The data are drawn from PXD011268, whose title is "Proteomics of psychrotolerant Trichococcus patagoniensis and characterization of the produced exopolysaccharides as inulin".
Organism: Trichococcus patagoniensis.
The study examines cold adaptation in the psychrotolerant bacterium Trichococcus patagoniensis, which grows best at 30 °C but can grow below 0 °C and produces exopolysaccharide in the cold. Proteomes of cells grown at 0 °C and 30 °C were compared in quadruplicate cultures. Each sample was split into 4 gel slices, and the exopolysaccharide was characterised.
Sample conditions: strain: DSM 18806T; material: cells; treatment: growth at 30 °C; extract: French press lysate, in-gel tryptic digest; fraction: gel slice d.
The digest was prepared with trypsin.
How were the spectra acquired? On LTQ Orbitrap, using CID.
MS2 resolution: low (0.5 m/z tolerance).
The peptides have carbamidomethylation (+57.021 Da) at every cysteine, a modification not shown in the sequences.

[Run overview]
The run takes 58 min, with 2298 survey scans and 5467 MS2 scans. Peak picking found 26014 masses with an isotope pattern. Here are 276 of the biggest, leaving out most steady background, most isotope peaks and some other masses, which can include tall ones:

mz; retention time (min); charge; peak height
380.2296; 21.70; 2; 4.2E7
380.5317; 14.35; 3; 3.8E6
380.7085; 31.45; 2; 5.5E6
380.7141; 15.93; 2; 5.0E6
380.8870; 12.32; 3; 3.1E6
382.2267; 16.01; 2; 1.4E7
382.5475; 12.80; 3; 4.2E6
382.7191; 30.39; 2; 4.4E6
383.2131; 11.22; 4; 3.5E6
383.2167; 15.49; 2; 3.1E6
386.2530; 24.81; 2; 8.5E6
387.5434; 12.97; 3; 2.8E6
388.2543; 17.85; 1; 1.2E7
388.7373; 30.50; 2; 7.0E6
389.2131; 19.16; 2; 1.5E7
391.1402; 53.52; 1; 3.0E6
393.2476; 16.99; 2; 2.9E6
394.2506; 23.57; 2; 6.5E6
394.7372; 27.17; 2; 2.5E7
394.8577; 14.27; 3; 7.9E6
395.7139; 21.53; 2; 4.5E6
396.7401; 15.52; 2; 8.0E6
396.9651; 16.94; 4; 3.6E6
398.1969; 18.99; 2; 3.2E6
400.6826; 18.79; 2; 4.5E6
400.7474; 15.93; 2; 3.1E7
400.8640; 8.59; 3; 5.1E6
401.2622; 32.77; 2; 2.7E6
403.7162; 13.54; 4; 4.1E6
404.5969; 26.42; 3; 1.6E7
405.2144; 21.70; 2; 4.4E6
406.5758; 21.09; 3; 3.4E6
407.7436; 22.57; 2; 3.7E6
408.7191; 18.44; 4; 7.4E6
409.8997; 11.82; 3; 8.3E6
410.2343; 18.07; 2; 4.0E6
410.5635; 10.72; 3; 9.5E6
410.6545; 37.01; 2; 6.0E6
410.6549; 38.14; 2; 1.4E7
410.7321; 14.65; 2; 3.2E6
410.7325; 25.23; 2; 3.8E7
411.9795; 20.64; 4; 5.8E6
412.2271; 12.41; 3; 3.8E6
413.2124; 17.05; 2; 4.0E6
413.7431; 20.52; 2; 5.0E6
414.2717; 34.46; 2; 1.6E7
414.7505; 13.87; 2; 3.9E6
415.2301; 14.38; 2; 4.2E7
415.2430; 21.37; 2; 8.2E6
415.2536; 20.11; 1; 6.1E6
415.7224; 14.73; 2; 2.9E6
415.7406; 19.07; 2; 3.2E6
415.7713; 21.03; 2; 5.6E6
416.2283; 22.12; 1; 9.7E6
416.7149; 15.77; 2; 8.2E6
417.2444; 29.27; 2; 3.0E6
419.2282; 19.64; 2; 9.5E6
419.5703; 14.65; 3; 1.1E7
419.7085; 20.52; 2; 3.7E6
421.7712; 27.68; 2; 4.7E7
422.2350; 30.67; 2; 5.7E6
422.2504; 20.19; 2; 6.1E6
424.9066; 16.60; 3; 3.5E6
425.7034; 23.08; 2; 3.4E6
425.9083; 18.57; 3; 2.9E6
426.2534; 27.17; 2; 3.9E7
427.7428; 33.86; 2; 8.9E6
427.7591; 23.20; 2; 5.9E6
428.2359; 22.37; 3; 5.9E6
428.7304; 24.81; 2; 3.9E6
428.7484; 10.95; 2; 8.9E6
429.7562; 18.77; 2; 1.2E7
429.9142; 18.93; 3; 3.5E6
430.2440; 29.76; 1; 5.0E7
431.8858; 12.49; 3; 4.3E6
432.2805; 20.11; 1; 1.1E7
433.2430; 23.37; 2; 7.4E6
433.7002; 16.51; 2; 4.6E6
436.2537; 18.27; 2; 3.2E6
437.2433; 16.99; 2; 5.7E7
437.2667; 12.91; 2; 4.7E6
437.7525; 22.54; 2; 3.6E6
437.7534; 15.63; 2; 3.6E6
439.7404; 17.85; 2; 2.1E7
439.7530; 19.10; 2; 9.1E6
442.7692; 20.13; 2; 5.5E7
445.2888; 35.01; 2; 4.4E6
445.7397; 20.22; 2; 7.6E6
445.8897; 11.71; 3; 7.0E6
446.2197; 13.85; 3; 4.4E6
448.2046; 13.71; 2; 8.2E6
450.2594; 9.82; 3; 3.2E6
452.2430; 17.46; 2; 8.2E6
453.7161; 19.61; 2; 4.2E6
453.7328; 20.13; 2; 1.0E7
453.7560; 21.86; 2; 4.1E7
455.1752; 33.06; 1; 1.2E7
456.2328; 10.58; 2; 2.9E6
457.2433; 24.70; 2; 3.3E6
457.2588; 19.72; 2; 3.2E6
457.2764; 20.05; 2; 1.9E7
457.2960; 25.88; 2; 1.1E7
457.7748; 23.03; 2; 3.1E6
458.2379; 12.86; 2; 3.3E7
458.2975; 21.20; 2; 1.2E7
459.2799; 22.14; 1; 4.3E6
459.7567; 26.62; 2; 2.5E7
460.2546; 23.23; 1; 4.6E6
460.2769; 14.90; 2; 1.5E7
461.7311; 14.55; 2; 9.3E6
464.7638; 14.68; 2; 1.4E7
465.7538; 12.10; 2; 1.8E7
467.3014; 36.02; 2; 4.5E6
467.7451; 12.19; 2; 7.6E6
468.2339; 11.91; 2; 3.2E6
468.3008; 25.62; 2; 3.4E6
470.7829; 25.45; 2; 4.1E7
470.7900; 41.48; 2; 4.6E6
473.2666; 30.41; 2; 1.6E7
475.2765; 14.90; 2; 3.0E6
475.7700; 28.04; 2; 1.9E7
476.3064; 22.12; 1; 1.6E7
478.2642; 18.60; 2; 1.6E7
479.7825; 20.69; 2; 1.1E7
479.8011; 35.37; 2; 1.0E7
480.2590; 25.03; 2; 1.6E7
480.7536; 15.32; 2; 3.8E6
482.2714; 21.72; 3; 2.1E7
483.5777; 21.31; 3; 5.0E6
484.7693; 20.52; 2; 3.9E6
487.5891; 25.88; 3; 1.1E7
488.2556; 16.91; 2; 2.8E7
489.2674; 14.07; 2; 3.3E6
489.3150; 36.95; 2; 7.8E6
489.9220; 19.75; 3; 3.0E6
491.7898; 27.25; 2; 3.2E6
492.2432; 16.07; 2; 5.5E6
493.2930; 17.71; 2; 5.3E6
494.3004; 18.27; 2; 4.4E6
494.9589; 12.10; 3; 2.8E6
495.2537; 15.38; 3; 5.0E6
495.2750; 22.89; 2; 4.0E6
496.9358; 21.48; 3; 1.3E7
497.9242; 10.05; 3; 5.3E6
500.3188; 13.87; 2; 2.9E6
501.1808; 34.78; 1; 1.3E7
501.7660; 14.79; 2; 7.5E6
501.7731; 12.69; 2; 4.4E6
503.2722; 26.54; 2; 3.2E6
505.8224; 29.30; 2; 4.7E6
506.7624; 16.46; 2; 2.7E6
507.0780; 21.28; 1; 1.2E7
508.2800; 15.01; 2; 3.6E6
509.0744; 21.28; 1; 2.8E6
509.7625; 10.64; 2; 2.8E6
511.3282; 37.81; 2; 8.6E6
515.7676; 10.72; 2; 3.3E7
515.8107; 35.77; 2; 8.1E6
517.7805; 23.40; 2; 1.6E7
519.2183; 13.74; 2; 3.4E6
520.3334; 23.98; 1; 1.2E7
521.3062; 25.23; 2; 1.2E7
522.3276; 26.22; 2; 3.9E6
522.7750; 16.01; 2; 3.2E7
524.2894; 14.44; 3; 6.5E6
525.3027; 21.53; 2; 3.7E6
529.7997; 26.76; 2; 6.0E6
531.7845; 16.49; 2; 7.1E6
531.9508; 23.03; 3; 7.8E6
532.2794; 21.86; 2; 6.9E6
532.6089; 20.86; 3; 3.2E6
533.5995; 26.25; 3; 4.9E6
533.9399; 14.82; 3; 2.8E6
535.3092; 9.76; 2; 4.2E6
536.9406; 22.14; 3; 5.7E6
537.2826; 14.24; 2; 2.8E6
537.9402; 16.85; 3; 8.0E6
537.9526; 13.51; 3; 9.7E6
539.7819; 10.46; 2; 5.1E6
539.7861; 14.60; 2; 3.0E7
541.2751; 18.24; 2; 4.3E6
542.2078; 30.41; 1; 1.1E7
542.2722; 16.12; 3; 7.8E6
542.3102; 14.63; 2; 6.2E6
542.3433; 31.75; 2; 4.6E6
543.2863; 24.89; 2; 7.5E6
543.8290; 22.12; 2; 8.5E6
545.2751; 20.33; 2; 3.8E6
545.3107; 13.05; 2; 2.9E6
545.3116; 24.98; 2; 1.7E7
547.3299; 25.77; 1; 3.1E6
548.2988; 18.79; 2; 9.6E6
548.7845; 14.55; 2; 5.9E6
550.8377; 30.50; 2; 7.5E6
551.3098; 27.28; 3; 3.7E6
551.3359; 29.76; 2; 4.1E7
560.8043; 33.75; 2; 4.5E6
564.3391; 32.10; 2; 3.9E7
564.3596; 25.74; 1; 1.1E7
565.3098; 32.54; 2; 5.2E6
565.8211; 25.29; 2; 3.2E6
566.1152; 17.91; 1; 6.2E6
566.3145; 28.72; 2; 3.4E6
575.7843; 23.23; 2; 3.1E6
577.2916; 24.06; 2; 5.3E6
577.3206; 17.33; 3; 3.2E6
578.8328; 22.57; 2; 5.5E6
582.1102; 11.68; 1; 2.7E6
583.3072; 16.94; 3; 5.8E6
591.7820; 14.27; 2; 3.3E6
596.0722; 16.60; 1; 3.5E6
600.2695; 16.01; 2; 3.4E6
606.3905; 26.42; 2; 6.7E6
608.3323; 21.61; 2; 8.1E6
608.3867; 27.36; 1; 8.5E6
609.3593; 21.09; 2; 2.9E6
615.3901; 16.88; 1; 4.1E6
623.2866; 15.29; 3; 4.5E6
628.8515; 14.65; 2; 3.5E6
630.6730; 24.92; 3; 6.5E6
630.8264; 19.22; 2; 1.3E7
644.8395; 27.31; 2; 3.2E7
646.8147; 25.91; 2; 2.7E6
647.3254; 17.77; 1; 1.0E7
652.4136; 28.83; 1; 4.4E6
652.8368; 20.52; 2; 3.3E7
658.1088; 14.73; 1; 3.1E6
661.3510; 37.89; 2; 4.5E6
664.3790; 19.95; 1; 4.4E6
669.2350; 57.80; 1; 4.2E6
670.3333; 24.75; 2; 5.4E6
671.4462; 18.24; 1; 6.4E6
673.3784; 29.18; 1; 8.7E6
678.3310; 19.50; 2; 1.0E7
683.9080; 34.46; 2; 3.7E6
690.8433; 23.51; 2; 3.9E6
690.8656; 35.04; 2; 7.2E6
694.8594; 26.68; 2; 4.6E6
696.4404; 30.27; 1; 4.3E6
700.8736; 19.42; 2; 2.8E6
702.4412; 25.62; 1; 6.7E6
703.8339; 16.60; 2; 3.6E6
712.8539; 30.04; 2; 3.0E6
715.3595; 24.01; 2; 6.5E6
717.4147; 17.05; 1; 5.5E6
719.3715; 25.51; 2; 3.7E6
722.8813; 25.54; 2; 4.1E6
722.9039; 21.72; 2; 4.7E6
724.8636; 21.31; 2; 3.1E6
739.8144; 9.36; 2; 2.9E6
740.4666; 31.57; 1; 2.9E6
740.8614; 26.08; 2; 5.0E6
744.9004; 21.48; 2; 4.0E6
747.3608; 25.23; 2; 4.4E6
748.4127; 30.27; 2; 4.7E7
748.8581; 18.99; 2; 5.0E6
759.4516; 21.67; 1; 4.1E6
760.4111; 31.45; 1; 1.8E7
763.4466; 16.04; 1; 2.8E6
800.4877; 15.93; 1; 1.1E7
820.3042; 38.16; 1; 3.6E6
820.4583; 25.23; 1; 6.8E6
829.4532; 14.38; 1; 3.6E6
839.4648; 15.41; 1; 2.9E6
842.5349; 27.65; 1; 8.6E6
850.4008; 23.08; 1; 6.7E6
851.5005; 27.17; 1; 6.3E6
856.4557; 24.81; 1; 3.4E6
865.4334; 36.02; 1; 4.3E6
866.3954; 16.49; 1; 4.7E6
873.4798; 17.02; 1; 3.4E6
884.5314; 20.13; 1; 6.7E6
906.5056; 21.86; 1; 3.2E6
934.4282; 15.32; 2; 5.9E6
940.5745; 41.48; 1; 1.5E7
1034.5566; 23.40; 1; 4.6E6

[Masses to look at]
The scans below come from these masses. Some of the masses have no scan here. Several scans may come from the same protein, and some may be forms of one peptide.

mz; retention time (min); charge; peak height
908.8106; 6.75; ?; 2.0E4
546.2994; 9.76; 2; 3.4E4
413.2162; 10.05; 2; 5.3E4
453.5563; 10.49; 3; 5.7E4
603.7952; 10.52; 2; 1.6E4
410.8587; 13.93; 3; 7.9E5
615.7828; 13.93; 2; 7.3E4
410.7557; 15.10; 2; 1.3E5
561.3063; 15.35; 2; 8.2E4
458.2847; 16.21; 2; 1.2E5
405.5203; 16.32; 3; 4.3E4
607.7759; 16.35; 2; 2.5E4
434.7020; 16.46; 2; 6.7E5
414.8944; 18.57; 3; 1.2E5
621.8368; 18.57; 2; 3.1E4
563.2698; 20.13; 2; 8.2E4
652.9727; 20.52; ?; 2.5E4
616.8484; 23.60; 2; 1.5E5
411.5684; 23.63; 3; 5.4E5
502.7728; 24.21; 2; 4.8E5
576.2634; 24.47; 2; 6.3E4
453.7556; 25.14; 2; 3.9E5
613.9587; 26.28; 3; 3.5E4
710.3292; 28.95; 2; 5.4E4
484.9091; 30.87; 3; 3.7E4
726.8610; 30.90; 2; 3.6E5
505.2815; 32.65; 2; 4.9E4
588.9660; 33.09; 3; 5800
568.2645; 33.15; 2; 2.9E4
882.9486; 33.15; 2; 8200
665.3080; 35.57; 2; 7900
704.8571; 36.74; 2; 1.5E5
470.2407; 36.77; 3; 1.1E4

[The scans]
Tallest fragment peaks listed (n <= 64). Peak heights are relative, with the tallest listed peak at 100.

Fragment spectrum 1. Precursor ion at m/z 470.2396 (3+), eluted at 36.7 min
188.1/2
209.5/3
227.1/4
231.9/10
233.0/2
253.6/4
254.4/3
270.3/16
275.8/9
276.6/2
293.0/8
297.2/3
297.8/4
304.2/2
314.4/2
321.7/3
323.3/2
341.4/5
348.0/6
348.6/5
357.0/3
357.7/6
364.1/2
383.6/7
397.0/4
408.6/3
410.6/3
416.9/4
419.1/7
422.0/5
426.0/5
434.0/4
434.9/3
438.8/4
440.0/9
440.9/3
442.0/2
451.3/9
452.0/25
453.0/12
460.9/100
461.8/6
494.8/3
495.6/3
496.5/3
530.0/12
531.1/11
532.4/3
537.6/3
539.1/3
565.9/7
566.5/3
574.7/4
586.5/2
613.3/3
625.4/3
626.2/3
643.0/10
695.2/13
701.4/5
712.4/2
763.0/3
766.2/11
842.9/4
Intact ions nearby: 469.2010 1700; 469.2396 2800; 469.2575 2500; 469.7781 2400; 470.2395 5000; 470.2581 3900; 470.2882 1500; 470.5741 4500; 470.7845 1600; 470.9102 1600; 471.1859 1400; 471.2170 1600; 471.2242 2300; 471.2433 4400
Explained peaks: {"y5": 419.1, "y7": 695.2, "y8": 766.2, "y9(2+)": 440.0, "b6": 530.0, "b7": 643.0}
First choice: SSNLGAIAEFASGGK (90%)
Protein: Pyruvate-ferredoxin/flavodoxin oxidoreductase (C8U37_108128, A0A2T5IL92)

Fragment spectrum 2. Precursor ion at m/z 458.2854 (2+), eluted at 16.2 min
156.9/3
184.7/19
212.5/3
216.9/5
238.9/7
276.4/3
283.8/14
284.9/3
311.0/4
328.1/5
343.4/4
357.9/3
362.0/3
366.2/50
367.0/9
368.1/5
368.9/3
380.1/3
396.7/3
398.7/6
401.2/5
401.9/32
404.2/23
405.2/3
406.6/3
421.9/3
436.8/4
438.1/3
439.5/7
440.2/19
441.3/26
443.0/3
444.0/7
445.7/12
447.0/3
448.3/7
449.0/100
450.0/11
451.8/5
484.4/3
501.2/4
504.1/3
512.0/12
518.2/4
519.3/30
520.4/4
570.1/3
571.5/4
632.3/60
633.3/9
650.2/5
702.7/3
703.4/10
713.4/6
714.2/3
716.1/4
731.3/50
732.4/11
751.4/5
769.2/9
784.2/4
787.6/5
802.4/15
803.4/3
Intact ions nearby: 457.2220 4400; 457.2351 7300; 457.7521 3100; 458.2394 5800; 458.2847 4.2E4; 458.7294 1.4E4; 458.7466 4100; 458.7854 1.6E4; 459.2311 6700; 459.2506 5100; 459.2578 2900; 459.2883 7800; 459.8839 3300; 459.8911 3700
Explained peaks: {"y3": 404.2, "y4": 519.3, "y5": 632.3, "y6": 731.3, "y6(2+)": 366.2, "y7": 802.4, "y7(2+)": 401.9, "b3": 283.8, "b5": 512.0, "b7": 769.2, "y4-18": 501.2, "y6-18": 713.4, "b6-18": 650.2, "b7-18": 751.4, "a2": 156.9, "precursor-18(2+)": 449.0, "y3 13C": 405.2, "y4 13C": 520.4, "y5 13C": 633.3, "y6 13C": 732.4, "y7 13C": 803.4}
First choice: IAVLDRTK (99%)
Protein: Pyruvate-ferredoxin/flavodoxin oxidoreductase (C8U37_108128, A0A2T5IL92)

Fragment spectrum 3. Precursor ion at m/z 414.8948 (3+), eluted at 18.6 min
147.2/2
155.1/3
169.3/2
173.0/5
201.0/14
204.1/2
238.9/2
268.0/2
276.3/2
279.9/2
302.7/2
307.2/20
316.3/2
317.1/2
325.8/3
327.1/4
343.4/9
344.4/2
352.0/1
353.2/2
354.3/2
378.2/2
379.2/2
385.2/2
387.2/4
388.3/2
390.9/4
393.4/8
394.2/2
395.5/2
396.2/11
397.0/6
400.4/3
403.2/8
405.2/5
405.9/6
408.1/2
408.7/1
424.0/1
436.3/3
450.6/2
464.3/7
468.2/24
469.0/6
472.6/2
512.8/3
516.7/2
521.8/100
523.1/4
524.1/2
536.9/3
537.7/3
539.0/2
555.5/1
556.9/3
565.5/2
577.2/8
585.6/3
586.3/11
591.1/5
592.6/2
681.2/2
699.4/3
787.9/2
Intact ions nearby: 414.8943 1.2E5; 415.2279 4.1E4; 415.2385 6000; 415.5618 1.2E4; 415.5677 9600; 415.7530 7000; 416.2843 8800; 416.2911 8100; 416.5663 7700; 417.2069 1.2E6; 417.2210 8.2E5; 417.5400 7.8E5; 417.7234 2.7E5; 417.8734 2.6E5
Explained peaks: {"y1": 147.2, "y6(2+)": 343.4, "y8(2+)": 464.3, "y9(2+)": 521.8, "y10(2+)": 586.3, "b2": 201.0}
First choice: AEDLETRLPAK (99%)
Protein: Pyruvate-ferredoxin/flavodoxin oxidoreductase (C8U37_108128, A0A2T5IL92)

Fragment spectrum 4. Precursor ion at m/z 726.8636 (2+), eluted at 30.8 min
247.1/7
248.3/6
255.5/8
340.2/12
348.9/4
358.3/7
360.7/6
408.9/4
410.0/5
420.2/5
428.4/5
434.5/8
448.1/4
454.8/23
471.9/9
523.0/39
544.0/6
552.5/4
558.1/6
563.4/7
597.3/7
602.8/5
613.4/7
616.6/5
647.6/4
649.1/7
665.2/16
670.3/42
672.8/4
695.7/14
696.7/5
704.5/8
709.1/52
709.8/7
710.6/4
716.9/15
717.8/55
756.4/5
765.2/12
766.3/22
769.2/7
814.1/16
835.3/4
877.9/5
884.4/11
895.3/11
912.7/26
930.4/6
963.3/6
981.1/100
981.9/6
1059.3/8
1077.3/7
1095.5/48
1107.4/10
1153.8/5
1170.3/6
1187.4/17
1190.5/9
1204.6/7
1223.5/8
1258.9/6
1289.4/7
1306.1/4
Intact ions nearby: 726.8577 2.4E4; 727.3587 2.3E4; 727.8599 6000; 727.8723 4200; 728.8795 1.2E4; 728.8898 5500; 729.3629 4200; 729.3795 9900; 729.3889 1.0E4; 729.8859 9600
Explained peaks: {"y4": 523.0, "y5": 670.3, "y6": 769.2, "y7": 884.4, "y8": 981.1, "y9": 1095.5, "y10": 1223.5, "b5": 471.9, "b9": 930.4, "y8-18": 963.3, "b4-18": 340.2, "b5-17": 454.8, "b8-18": 765.2, "b8-17": 766.3, "b10-18": 1059.3, "b11-18": 1187.4, "b12-17": 1289.4, "precursor-18(2+)": 717.8}
First choice: GTAQNPDVFFQTK (99%)
Protein: Pyruvate-ferredoxin/flavodoxin oxidoreductase (C8U37_108128, A0A2T5IL92)

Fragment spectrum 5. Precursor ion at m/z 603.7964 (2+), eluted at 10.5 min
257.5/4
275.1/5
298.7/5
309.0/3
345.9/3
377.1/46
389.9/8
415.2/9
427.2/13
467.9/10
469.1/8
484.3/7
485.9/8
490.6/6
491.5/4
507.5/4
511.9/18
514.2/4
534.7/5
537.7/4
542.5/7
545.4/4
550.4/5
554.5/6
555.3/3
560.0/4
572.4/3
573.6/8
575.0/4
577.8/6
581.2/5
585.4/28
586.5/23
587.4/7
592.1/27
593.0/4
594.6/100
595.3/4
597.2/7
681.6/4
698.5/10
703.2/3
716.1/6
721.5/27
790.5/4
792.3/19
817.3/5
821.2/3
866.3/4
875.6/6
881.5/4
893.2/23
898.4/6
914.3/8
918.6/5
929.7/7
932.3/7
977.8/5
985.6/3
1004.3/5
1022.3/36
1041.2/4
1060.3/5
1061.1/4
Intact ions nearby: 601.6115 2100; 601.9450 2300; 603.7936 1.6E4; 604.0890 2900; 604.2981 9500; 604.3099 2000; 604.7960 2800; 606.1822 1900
Explained peaks: {"y2": 275.1, "y5": 592.1, "y6": 721.5, "y7": 792.3, "y8": 893.2, "y9": 1022.3, "y9(2+)": 511.9, "b4": 415.2, "b7": 716.1, "b8": 817.3, "b9": 932.3, "b10": 1060.3, "y6-18": 703.2, "y9-18": 1004.3, "b6-18": 597.2, "b9-18": 914.3, "precursor-18(2+)": 594.6, "y5 13C": 593.0}
First choice: ALETAETTDQK (99%)
Protein: Pyruvate-ferredoxin/flavodoxin oxidoreductase (C8U37_108128, A0A2T5IL92)

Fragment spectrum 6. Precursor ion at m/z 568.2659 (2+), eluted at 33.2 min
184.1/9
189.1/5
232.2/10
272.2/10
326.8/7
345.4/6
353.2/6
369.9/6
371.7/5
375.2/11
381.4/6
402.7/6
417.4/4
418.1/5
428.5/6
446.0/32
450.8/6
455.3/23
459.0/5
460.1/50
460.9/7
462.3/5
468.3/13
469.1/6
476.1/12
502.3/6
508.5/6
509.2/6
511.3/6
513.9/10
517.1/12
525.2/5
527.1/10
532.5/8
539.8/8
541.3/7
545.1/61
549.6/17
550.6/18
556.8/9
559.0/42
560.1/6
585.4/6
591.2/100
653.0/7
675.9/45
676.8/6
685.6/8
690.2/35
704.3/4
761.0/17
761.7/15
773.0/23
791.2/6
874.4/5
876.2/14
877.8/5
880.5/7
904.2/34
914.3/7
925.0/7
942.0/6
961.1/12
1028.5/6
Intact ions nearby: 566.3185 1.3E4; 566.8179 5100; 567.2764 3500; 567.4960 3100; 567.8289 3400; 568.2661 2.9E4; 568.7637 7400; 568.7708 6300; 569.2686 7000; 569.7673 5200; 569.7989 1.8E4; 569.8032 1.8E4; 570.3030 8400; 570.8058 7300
Explained peaks: {"y4": 460.1, "y5": 591.2, "y6": 690.2, "y7": 761.0, "y8": 876.2, "b4": 375.2, "b5": 446.0, "b6": 545.1, "b7": 675.9, "b8": 791.2, "b9": 904.2, "b10": 961.1, "b6-18": 527.1, "b8-18": 773.0, "a6": 517.1, "precursor-18(2+)": 559.0, "y4 13C": 460.9, "b7 13C": 676.8}
First choice: AGMDAVMDLGR (99%)
Protein: Bifunctional protein PyrR (pyrR, A0A2T5IL20)

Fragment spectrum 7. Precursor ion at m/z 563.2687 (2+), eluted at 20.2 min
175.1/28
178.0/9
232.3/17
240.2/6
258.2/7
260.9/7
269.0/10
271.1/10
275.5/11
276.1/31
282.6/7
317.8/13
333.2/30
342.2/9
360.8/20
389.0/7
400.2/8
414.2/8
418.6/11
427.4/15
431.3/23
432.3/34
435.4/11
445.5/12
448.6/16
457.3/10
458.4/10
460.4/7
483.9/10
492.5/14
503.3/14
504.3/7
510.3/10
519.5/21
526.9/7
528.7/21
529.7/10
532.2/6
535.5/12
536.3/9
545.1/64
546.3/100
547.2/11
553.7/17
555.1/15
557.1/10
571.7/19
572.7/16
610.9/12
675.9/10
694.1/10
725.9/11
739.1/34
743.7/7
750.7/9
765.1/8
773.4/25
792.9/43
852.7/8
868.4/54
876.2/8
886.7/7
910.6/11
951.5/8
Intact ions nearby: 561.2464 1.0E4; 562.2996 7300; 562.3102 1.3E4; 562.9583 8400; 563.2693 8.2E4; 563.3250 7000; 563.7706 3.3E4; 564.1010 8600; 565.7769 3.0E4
Explained peaks: {"y1": 175.1, "y2": 232.3, "y3": 333.2, "y4": 432.3, "y7": 868.4, "b2": 258.2, "b8": 951.5, "y4-18": 414.2, "b2-18": 240.2}
First choice: (ac)-SKECFVTGR (90%)
Protein: Large ribosomal subunit protein bL28 (rpmB, A0A2T5IAH3)

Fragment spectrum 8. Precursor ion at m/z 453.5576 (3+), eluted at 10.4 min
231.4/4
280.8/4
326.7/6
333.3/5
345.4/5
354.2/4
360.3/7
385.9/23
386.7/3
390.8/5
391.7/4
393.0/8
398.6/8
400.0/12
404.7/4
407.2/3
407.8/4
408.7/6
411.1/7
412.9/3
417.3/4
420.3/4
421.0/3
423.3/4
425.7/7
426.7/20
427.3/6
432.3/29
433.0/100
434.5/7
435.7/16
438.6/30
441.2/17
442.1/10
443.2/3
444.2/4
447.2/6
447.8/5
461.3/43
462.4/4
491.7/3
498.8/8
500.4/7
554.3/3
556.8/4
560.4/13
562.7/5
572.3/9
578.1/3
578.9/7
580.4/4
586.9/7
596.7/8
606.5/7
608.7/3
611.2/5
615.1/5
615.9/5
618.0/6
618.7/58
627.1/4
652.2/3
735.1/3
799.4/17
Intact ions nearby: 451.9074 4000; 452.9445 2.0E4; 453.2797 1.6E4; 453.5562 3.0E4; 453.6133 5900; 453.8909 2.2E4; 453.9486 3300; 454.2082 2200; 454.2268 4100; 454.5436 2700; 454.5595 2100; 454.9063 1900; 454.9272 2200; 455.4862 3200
Explained peaks: {"y3": 360.3, "y4": 461.3, "y5": 560.4, "y8(2+)": 498.8, "b5": 652.2, "b6": 799.4, "b6(2+)": 400.0, "b7-17(2+) or b7-18(2+)": 441.2, "y4 13C": 462.4}
First choice: M(ox)SKECFVTGRK (99%)
Protein: Large ribosomal subunit protein bL28 (rpmB, A0A2T5IAH3)

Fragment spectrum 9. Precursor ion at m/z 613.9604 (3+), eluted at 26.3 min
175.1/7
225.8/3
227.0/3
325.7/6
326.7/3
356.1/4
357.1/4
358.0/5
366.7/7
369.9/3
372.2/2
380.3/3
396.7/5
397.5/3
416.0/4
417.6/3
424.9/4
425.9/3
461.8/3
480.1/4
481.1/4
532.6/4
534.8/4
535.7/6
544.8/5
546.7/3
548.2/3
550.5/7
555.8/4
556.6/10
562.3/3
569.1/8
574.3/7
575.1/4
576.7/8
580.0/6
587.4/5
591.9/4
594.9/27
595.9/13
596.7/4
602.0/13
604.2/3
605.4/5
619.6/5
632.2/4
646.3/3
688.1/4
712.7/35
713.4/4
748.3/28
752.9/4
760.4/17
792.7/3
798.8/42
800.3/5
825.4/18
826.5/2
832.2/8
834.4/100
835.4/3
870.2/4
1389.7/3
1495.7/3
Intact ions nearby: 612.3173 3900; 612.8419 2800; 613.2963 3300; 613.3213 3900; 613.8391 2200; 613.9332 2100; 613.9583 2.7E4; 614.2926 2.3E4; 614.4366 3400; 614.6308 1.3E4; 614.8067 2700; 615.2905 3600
Explained peaks: {"y1": 175.1, "y10(2+)": 569.1, "y11(2+)": 619.6, "y12(2+)": 712.7, "y13": 1495.7, "y13(2+)": 748.3, "y14(2+)": 798.8, "y15(2+)": 834.4, "y15(3+)": 556.6, "b5": 416.0, "b6": 602.0, "b8": 832.2, "y15-18(2+)": 825.4}
First choice: TAATAWTEGFNDKNSAR (99%)
Protein: Pyruvate-ferredoxin/flavodoxin oxidoreductase (C8U37_108128, A0A2T5IL92)

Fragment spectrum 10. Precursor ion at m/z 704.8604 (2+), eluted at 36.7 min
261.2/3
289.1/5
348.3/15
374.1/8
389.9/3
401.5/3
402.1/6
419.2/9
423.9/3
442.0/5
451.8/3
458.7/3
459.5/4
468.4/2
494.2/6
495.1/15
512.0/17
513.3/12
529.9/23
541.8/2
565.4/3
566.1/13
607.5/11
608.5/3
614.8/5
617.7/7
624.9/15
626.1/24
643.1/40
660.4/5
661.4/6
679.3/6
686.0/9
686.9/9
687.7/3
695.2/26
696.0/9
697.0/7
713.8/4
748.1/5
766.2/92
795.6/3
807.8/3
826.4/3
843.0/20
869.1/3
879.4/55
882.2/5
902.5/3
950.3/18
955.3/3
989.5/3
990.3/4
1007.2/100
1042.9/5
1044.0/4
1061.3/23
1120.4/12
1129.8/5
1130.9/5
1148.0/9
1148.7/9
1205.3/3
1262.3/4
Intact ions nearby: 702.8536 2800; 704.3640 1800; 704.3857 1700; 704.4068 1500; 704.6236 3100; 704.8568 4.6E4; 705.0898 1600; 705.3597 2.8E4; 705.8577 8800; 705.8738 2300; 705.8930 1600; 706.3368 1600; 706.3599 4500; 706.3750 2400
The same neutral mass as scan 1, in a different charge state and at about the same time. Shared peaks include that scan's b6, b7, y5, y7 and y8.
Explained peaks: {"y5": 419.2, "y6": 566.1, "y7": 695.2, "y8": 766.2, "y9": 879.4, "y10": 950.3, "y11": 1007.2, "y12": 1120.4, "y13(2+)": 617.7, "y14(2+)": 661.4, "b6": 529.9, "b7": 643.1, "b9": 843.0, "b11": 1061.3, "b13": 1205.3, "b14": 1262.3, "y8-18": 748.1, "y11-18(2+)": 495.1, "b5-17": 442.0, "b6-18": 512.0, "b7-17": 626.1, "a4": 374.1, "y7(2+) or y4": 348.3}
First choice: SSNLGAIAEFASGGK (99%)
Protein: Pyruvate-ferredoxin/flavodoxin oxidoreductase (C8U37_108128, A0A2T5IL92)

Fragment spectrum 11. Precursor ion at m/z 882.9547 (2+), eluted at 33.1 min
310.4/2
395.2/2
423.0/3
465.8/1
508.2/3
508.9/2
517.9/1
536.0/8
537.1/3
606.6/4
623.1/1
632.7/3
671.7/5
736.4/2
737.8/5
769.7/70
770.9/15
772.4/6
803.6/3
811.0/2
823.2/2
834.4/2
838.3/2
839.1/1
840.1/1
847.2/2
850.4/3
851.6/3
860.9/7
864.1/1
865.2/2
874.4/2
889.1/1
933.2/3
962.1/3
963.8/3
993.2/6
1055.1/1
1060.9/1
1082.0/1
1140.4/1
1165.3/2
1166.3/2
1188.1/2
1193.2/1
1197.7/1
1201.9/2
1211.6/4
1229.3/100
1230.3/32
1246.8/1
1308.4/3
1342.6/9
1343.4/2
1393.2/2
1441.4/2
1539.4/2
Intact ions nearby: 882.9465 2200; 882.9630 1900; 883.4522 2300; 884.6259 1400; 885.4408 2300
Explained peaks: {"y10": 1229.3, "y11": 1342.6, "y11(2+)": 671.7, "y12": 1441.4, "y13(2+)": 769.7, "b4": 423.0, "b5": 536.0, "b9": 962.1, "b12": 1308.4, "a4": 395.2, "a5": 508.2, "b5 13C": 537.1, "y10 13C": 1230.3, "y11 13C": 1343.4}
First choice: ILPVIPAEEAM(ox)QYM(ox)K (99%)
Protein: Pyruvate-ferredoxin/flavodoxin oxidoreductase (C8U37_108128, A0A2T5IL92)

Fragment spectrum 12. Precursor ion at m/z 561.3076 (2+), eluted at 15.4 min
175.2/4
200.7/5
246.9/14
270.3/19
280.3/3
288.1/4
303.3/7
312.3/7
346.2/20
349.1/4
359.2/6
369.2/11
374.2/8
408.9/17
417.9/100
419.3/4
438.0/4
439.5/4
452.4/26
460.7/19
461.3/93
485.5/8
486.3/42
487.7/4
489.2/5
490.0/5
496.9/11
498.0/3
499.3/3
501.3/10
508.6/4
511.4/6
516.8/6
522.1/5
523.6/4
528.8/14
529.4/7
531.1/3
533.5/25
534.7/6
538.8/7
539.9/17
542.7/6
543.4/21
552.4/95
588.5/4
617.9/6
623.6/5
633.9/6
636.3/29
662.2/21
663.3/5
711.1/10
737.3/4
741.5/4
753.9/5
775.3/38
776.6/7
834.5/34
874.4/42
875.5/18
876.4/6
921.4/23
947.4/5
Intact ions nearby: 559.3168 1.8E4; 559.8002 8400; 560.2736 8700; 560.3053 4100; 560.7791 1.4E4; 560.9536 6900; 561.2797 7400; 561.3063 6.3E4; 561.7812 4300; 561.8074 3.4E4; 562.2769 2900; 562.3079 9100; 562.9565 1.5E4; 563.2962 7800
Explained peaks: {"y1": 175.2, "y4": 486.3, "y5(2+)": 312.3, "y6": 737.3, "y6(2+)": 369.2, "y7": 834.5, "y8": 921.4, "y8(2+)": 461.3, "b5": 499.3, "b6": 636.3, "b9": 947.4, "y8-18(2+)": 452.4, "y7-18(2+) or b8-18(2+)": 408.9, "y7(2+) or b8(2+)": 417.9, "precursor-18(2+)": 552.4}
First choice: SLSPNHPTLR (99%)
Protein: Pyruvate-ferredoxin/flavodoxin oxidoreductase (C8U37_108128, A0A2T5IL92)

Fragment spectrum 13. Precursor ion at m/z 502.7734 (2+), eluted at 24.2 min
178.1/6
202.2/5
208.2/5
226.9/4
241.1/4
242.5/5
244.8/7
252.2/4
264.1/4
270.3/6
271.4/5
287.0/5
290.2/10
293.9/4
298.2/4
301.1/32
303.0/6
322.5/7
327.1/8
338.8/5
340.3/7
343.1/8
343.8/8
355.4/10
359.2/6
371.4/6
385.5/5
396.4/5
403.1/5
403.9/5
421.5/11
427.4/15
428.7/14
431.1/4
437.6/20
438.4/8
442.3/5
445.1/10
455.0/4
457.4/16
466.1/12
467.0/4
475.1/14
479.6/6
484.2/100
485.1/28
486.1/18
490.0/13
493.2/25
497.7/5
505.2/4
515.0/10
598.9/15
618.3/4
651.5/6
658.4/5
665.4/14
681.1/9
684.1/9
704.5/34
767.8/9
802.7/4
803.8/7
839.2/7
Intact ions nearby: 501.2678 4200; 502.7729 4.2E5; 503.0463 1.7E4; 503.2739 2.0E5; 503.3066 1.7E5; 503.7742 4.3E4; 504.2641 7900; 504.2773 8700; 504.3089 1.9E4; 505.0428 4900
Explained peaks: {"y3": 403.1, "y4": 490.0, "y6": 704.5, "b4": 301.1, "b6": 515.0}
First choice: SGGVTISDLR (98%)
Protein: Pyruvate-ferredoxin/flavodoxin oxidoreductase (C8U37_108128, A0A2T5IL92)

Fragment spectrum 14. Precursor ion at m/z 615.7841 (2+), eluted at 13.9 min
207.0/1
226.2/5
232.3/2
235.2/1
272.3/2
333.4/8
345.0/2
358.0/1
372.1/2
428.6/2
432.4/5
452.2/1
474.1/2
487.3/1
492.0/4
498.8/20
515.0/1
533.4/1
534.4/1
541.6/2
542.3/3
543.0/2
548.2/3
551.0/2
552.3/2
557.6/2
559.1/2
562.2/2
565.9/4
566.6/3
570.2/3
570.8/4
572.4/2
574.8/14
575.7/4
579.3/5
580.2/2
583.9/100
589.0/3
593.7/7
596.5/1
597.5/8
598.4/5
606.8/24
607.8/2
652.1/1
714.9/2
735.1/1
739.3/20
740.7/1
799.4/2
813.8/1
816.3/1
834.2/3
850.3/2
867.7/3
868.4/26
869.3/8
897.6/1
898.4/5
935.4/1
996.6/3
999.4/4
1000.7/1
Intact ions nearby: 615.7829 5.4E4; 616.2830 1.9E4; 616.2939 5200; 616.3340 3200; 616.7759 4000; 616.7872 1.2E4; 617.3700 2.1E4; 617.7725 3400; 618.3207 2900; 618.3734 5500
Against scan 7, this peptide measures about 105.03 Da heavier. Recurring here: that scan's y3, y4 and y7.
Explained peaks: {"y3": 333.4, "y4": 432.4, "y5": 579.3, "y6": 739.3, "y7": 868.4, "y8": 996.6, "y8(2+)": 498.8, "y9(2+)": 542.3, "b7": 898.4, "b8": 999.4, "precursor-18(2+)": 606.8, "y5 13C": 580.2, "y7 13C": 869.3}
First choice: M(ox)SKECFVTGR (99%)
Protein: Large ribosomal subunit protein bL28 (rpmB, A0A2T5IAH3)

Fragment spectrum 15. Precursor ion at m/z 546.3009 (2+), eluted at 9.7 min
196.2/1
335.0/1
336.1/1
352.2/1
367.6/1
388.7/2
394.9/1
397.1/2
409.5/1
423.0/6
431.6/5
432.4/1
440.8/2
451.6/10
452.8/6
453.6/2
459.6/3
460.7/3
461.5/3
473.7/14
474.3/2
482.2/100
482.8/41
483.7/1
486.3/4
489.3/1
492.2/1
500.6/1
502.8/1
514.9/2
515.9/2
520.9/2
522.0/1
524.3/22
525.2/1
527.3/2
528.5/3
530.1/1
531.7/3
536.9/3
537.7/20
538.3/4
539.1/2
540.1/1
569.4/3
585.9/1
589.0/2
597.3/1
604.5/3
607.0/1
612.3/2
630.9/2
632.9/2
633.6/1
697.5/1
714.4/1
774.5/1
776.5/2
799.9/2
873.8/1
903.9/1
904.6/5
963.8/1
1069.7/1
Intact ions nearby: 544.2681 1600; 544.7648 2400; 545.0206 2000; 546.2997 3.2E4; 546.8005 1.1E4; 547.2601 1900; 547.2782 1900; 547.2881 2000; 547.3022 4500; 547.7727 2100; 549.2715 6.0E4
Explained peaks: none made
First choice: none found

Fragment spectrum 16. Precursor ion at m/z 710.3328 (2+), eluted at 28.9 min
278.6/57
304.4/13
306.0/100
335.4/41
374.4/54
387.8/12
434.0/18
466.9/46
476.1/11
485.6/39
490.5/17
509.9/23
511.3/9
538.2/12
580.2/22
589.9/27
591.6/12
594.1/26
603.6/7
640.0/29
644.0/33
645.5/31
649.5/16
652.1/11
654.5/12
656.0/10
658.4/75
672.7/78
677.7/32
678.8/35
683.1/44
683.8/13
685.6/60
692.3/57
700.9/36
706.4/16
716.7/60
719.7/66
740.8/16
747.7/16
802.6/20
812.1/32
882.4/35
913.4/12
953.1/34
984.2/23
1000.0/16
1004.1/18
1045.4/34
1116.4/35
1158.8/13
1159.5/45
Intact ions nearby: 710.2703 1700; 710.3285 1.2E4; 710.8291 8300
Explained peaks: {"y8": 882.4, "y9": 1045.4, "y10": 1159.5, "y10(2+)": 580.2, "b4": 538.2, "b10": 1116.4, "b8-17": 913.4}
First choice: LFNYYGATDAER (99%)
Protein: Pyruvate-ferredoxin/flavodoxin oxidoreductase (C8U37_108128, A0A2T5IL92)

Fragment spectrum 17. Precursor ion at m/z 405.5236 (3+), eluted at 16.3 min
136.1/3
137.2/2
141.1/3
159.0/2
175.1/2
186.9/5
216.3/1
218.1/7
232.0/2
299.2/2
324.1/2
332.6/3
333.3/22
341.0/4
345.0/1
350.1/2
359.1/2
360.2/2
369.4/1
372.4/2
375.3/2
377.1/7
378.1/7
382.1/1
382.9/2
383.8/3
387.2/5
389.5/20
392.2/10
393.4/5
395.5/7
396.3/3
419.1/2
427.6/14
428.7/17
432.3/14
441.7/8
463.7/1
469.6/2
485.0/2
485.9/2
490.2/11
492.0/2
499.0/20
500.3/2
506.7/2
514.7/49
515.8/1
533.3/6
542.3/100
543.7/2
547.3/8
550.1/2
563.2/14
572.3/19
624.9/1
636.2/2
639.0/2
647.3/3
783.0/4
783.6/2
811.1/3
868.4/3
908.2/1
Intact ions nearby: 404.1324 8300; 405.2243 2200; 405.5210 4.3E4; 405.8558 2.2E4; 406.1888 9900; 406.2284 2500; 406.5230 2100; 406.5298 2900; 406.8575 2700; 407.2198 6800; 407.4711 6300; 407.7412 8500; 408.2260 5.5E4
Compared with scan 14, this peptide measures about 16.00 Da lighter. The peaks in common include that scan's y3, y4, y7, y8(2+) and y9(2+).
Explained peaks: {"y2": 232.0, "y3": 333.3, "y4": 432.3, "y7": 868.4, "y8(2+)": 499.0, "y9(2+)": 542.3, "b6(2+)": 392.2, "b7(2+)": 441.7, "y8-18(2+) or y8-17(2+)": 490.2}
First choice: MSKECFVTGR (90%)
Protein: Large ribosomal subunit protein bL28 (rpmB, A0A2T5IAH3)

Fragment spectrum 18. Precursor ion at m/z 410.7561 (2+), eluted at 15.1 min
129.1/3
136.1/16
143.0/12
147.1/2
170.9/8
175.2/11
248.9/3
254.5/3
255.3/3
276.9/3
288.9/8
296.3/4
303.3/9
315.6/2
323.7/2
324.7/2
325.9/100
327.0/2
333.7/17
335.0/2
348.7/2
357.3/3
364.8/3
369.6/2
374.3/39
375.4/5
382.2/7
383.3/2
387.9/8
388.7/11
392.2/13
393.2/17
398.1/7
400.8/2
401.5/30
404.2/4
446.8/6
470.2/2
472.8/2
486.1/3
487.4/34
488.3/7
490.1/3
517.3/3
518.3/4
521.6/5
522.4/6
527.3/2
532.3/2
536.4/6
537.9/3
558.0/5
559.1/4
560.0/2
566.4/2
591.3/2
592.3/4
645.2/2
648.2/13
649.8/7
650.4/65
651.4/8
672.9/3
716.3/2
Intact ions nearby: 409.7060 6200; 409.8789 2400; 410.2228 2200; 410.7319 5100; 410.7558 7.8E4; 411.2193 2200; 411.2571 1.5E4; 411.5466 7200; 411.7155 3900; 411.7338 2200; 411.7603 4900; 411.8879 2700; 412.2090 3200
Explained peaks: {"y1": 175.2, "y2": 303.3, "y3": 374.3, "y4": 487.4, "y5": 650.4, "y5(2+)": 325.9, "b5": 518.3, "a2": 143.0, "precursor-18(2+)": 401.5, "imm. Y": 136.1, "y3 13C": 375.4, "y4 13C": 488.3, "y5 13C": 651.4}
First choice: GIYLAKR (99%)
Protein: Bifunctional protein PyrR (pyrR, A0A2T5IL20)

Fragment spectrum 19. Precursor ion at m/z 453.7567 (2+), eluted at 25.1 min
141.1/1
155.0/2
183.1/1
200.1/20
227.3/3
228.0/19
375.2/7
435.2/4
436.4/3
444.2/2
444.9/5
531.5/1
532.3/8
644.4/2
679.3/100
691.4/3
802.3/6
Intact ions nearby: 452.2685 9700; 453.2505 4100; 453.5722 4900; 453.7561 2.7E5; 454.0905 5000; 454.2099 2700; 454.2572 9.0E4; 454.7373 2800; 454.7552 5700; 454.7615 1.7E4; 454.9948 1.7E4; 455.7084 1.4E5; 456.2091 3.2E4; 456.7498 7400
Explained peaks: {"y5": 532.3, "y6": 679.3, "b2": 228.0, "b3": 375.2, "a2": 200.1, "precursor-18(2+)": 444.9}
First choice: NIFGQTVK (90%)
Protein: Pyruvate-ferredoxin/flavodoxin oxidoreductase (C8U37_108128, A0A2T5IL92)

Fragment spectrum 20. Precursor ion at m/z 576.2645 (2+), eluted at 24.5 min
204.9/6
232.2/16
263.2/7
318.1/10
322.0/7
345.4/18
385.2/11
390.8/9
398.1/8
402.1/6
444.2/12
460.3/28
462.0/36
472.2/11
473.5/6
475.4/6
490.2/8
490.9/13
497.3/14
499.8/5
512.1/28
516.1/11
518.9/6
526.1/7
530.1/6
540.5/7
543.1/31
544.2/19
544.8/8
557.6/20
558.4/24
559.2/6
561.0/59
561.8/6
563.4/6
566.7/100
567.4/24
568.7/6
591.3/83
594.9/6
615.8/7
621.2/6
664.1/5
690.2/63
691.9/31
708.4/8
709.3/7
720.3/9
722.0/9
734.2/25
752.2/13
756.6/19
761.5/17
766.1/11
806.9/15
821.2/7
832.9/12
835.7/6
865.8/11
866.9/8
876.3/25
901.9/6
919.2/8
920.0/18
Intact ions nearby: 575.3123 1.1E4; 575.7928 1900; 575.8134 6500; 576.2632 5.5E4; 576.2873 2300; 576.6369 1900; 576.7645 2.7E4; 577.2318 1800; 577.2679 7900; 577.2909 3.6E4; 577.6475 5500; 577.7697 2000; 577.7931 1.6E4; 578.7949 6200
Against scan 6, the neutral mass is about 16.00 Da heavier. Recurring here: scan 6's y4, y5, y6, y7 and y8. Shifted by that mass: that scan's b4 to 390.8, b5 to 462.0, b6 to 561.0, b7 to 691.9.
Explained peaks: {"y2": 232.2, "y4": 460.3, "y5": 591.3, "y6": 690.2, "y7": 761.5, "y8": 876.3, "y9(2+)": 512.1, "b4": 390.8, "b5": 462.0, "b6": 561.0, "b7": 691.9, "b5-18": 444.2, "b6-18": 543.1, "precursor-18(2+)": 567.4}
First choice: AGM(ox)DAVMDLGR (99%)
Protein: Bifunctional protein PyrR (pyrR, A0A2T5IL20)

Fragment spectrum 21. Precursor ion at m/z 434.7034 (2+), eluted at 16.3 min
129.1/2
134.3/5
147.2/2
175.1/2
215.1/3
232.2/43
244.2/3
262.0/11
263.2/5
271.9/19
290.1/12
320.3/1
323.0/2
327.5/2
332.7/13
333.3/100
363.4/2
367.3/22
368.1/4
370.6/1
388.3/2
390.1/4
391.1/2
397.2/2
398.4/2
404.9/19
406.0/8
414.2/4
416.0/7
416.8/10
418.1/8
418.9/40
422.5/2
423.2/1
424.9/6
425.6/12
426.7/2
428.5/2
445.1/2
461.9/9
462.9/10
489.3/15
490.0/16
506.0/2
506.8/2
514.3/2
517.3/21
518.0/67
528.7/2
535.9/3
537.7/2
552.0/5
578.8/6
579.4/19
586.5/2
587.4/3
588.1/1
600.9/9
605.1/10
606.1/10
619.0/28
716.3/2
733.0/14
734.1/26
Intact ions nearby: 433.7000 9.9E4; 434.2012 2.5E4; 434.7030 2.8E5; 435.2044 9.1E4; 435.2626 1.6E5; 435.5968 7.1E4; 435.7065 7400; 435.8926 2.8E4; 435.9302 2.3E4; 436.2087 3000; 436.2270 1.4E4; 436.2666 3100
Explained peaks: {"y2": 232.2, "y3": 333.3, "y5": 579.4, "b2": 290.1, "y2-17": 215.1, "y4-18": 414.2, "a2": 262.0, "precursor-18(2+)": 425.6}
First choice: ECFVTGR (55%)
Protein: Large ribosomal subunit protein bL28 (rpmB, A0A2T5IAH3), if the peptide is right

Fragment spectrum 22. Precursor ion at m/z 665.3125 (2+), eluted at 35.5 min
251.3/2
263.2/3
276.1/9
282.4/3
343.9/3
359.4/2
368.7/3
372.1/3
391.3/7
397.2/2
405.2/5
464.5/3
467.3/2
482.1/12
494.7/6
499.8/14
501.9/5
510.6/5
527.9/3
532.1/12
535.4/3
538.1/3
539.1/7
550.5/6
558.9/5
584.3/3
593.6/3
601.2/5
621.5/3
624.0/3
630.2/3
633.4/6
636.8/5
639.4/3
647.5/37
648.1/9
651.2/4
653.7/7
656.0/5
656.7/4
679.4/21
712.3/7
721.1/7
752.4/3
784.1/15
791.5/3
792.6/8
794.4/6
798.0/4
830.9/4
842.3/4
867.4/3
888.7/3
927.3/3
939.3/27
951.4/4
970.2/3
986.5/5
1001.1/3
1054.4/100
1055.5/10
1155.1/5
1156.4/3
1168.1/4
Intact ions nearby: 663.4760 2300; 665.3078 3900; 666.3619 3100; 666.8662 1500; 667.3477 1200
Explained peaks: {"y4": 532.1, "y5": 679.4, "y6": 792.6, "y7": 939.3, "y8": 1054.4, "b2": 276.1, "b3": 391.3, "b4": 538.1, "b5": 651.2, "b7": 927.3, "b5-18": 633.4, "y8 13C": 1055.5}
First choice: FQDFLM(ox)EEVR (99%)
Protein: Pyruvate-ferredoxin/flavodoxin oxidoreductase (C8U37_108128, A0A2T5IL92)

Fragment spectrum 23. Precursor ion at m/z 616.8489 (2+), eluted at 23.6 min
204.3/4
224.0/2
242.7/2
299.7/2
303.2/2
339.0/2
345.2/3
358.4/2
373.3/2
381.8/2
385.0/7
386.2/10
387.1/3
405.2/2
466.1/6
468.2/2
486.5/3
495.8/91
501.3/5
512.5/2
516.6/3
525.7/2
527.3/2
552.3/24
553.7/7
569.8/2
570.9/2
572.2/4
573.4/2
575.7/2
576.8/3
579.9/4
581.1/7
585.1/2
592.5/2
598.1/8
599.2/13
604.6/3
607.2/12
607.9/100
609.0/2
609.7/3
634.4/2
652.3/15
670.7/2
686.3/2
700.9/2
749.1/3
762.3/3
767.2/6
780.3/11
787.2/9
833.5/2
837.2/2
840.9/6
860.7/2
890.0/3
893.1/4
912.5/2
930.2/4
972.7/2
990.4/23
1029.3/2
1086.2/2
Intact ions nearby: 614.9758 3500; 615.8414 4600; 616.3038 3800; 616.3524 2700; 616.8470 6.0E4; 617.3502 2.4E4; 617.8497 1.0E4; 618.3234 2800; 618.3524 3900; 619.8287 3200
Explained peaks: {"y3": 303.2, "y4": 466.1, "y7": 780.3, "y9": 990.4, "y9(2+)": 495.8, "y10(2+)": 552.3, "b7": 767.2, "y7-18": 762.3, "b8-18": 912.5, "y6 or b6": 652.3, "precursor-18(2+)": 607.9}
First choice: ELPIKADYVGK (99%)
Protein: Bifunctional protein PyrR (pyrR, A0A2T5IL20)

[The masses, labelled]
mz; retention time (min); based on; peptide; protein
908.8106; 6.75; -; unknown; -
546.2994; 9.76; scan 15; unknown; -
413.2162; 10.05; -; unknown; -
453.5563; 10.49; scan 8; M(ox)SKECFVTGRK; rpmB
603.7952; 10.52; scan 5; ALETAETTDQK; Pyruvate-ferredoxin/flavodoxin oxidoreductase (A0A2T5IL92)
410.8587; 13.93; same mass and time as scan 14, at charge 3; M(ox)SKECFVTGR; rpmB
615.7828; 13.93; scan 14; M(ox)SKECFVTGR; rpmB
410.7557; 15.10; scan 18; GIYLAKR; pyrR
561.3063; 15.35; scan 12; SLSPNHPTLR; Pyruvate-ferredoxin/flavodoxin oxidoreductase (A0A2T5IL92)
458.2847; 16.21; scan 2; IAVLDRTK; Pyruvate-ferredoxin/flavodoxin oxidoreductase (A0A2T5IL92)
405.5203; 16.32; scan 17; MSKECFVTGR; rpmB
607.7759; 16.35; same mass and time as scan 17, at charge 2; MSKECFVTGR; rpmB
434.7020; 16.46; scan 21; ECFVTGR (uncertain); rpmB, if the peptide is right
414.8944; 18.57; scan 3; AEDLETRLPAK; Pyruvate-ferredoxin/flavodoxin oxidoreductase (A0A2T5IL92)
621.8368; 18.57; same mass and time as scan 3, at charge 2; AEDLETRLPAK; Pyruvate-ferredoxin/flavodoxin oxidoreductase (A0A2T5IL92)
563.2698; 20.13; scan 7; (ac)-SKECFVTGR; rpmB
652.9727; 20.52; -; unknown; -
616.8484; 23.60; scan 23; ELPIKADYVGK; pyrR
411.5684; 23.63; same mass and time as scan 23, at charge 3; ELPIKADYVGK; pyrR
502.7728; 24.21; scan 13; SGGVTISDLR; Pyruvate-ferredoxin/flavodoxin oxidoreductase (A0A2T5IL92)
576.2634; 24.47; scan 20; AGM(ox)DAVMDLGR; pyrR
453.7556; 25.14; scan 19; NIFGQTVK; Pyruvate-ferredoxin/flavodoxin oxidoreductase (A0A2T5IL92)
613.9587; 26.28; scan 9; TAATAWTEGFNDKNSAR; Pyruvate-ferredoxin/flavodoxin oxidoreductase (A0A2T5IL92)
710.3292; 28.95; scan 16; LFNYYGATDAER; Pyruvate-ferredoxin/flavodoxin oxidoreductase (A0A2T5IL92)
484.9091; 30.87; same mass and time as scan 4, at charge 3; GTAQNPDVFFQTK; Pyruvate-ferredoxin/flavodoxin oxidoreductase (A0A2T5IL92)
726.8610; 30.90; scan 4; GTAQNPDVFFQTK; Pyruvate-ferredoxin/flavodoxin oxidoreductase (A0A2T5IL92)
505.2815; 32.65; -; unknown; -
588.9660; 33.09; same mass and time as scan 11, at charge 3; ILPVIPAEEAM(ox)QYM(ox)K; Pyruvate-ferredoxin/flavodoxin oxidoreductase (A0A2T5IL92)
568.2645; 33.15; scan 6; AGMDAVMDLGR; pyrR
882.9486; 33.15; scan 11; ILPVIPAEEAM(ox)QYM(ox)K; Pyruvate-ferredoxin/flavodoxin oxidoreductase (A0A2T5IL92)
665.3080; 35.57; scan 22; FQDFLM(ox)EEVR; Pyruvate-ferredoxin/flavodoxin oxidoreductase (A0A2T5IL92)
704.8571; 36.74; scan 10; SSNLGAIAEFASGGK; Pyruvate-ferredoxin/flavodoxin oxidoreductase (A0A2T5IL92)
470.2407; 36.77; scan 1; SSNLGAIAEFASGGK; Pyruvate-ferredoxin/flavodoxin oxidoreductase (A0A2T5IL92)

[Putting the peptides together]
- Scans 1, 2, 3, 4, 5, 9, 10, 11, 12, 13, 16, 19 and 22: 12 peptides of Pyruvate-ferredoxin/flavodoxin oxidoreductase (C8U37_108128, A0A2T5IL92). These scans cover residues 52-59, 209-231, 262-273, 326-333, 461-470, 519-529, 570-584, 908-924, 933-943, 1010-1024 and 1131-1140 of its 1179 residues.
- Scans 6, 18, 20 and 23: 3 peptides of Bifunctional protein PyrR (pyrR, A0A2T5IL20). These scans cover residues 43-49, 115-125 and 141-151 of its 179 residues.
- Scans 7, 8, 14 and 17: 3 peptides of Large ribosomal subunit protein bL28 (rpmB, A0A2T5IAH3). These scans cover residues 1-11 of its 62 residues. Scan 21 may belong here too.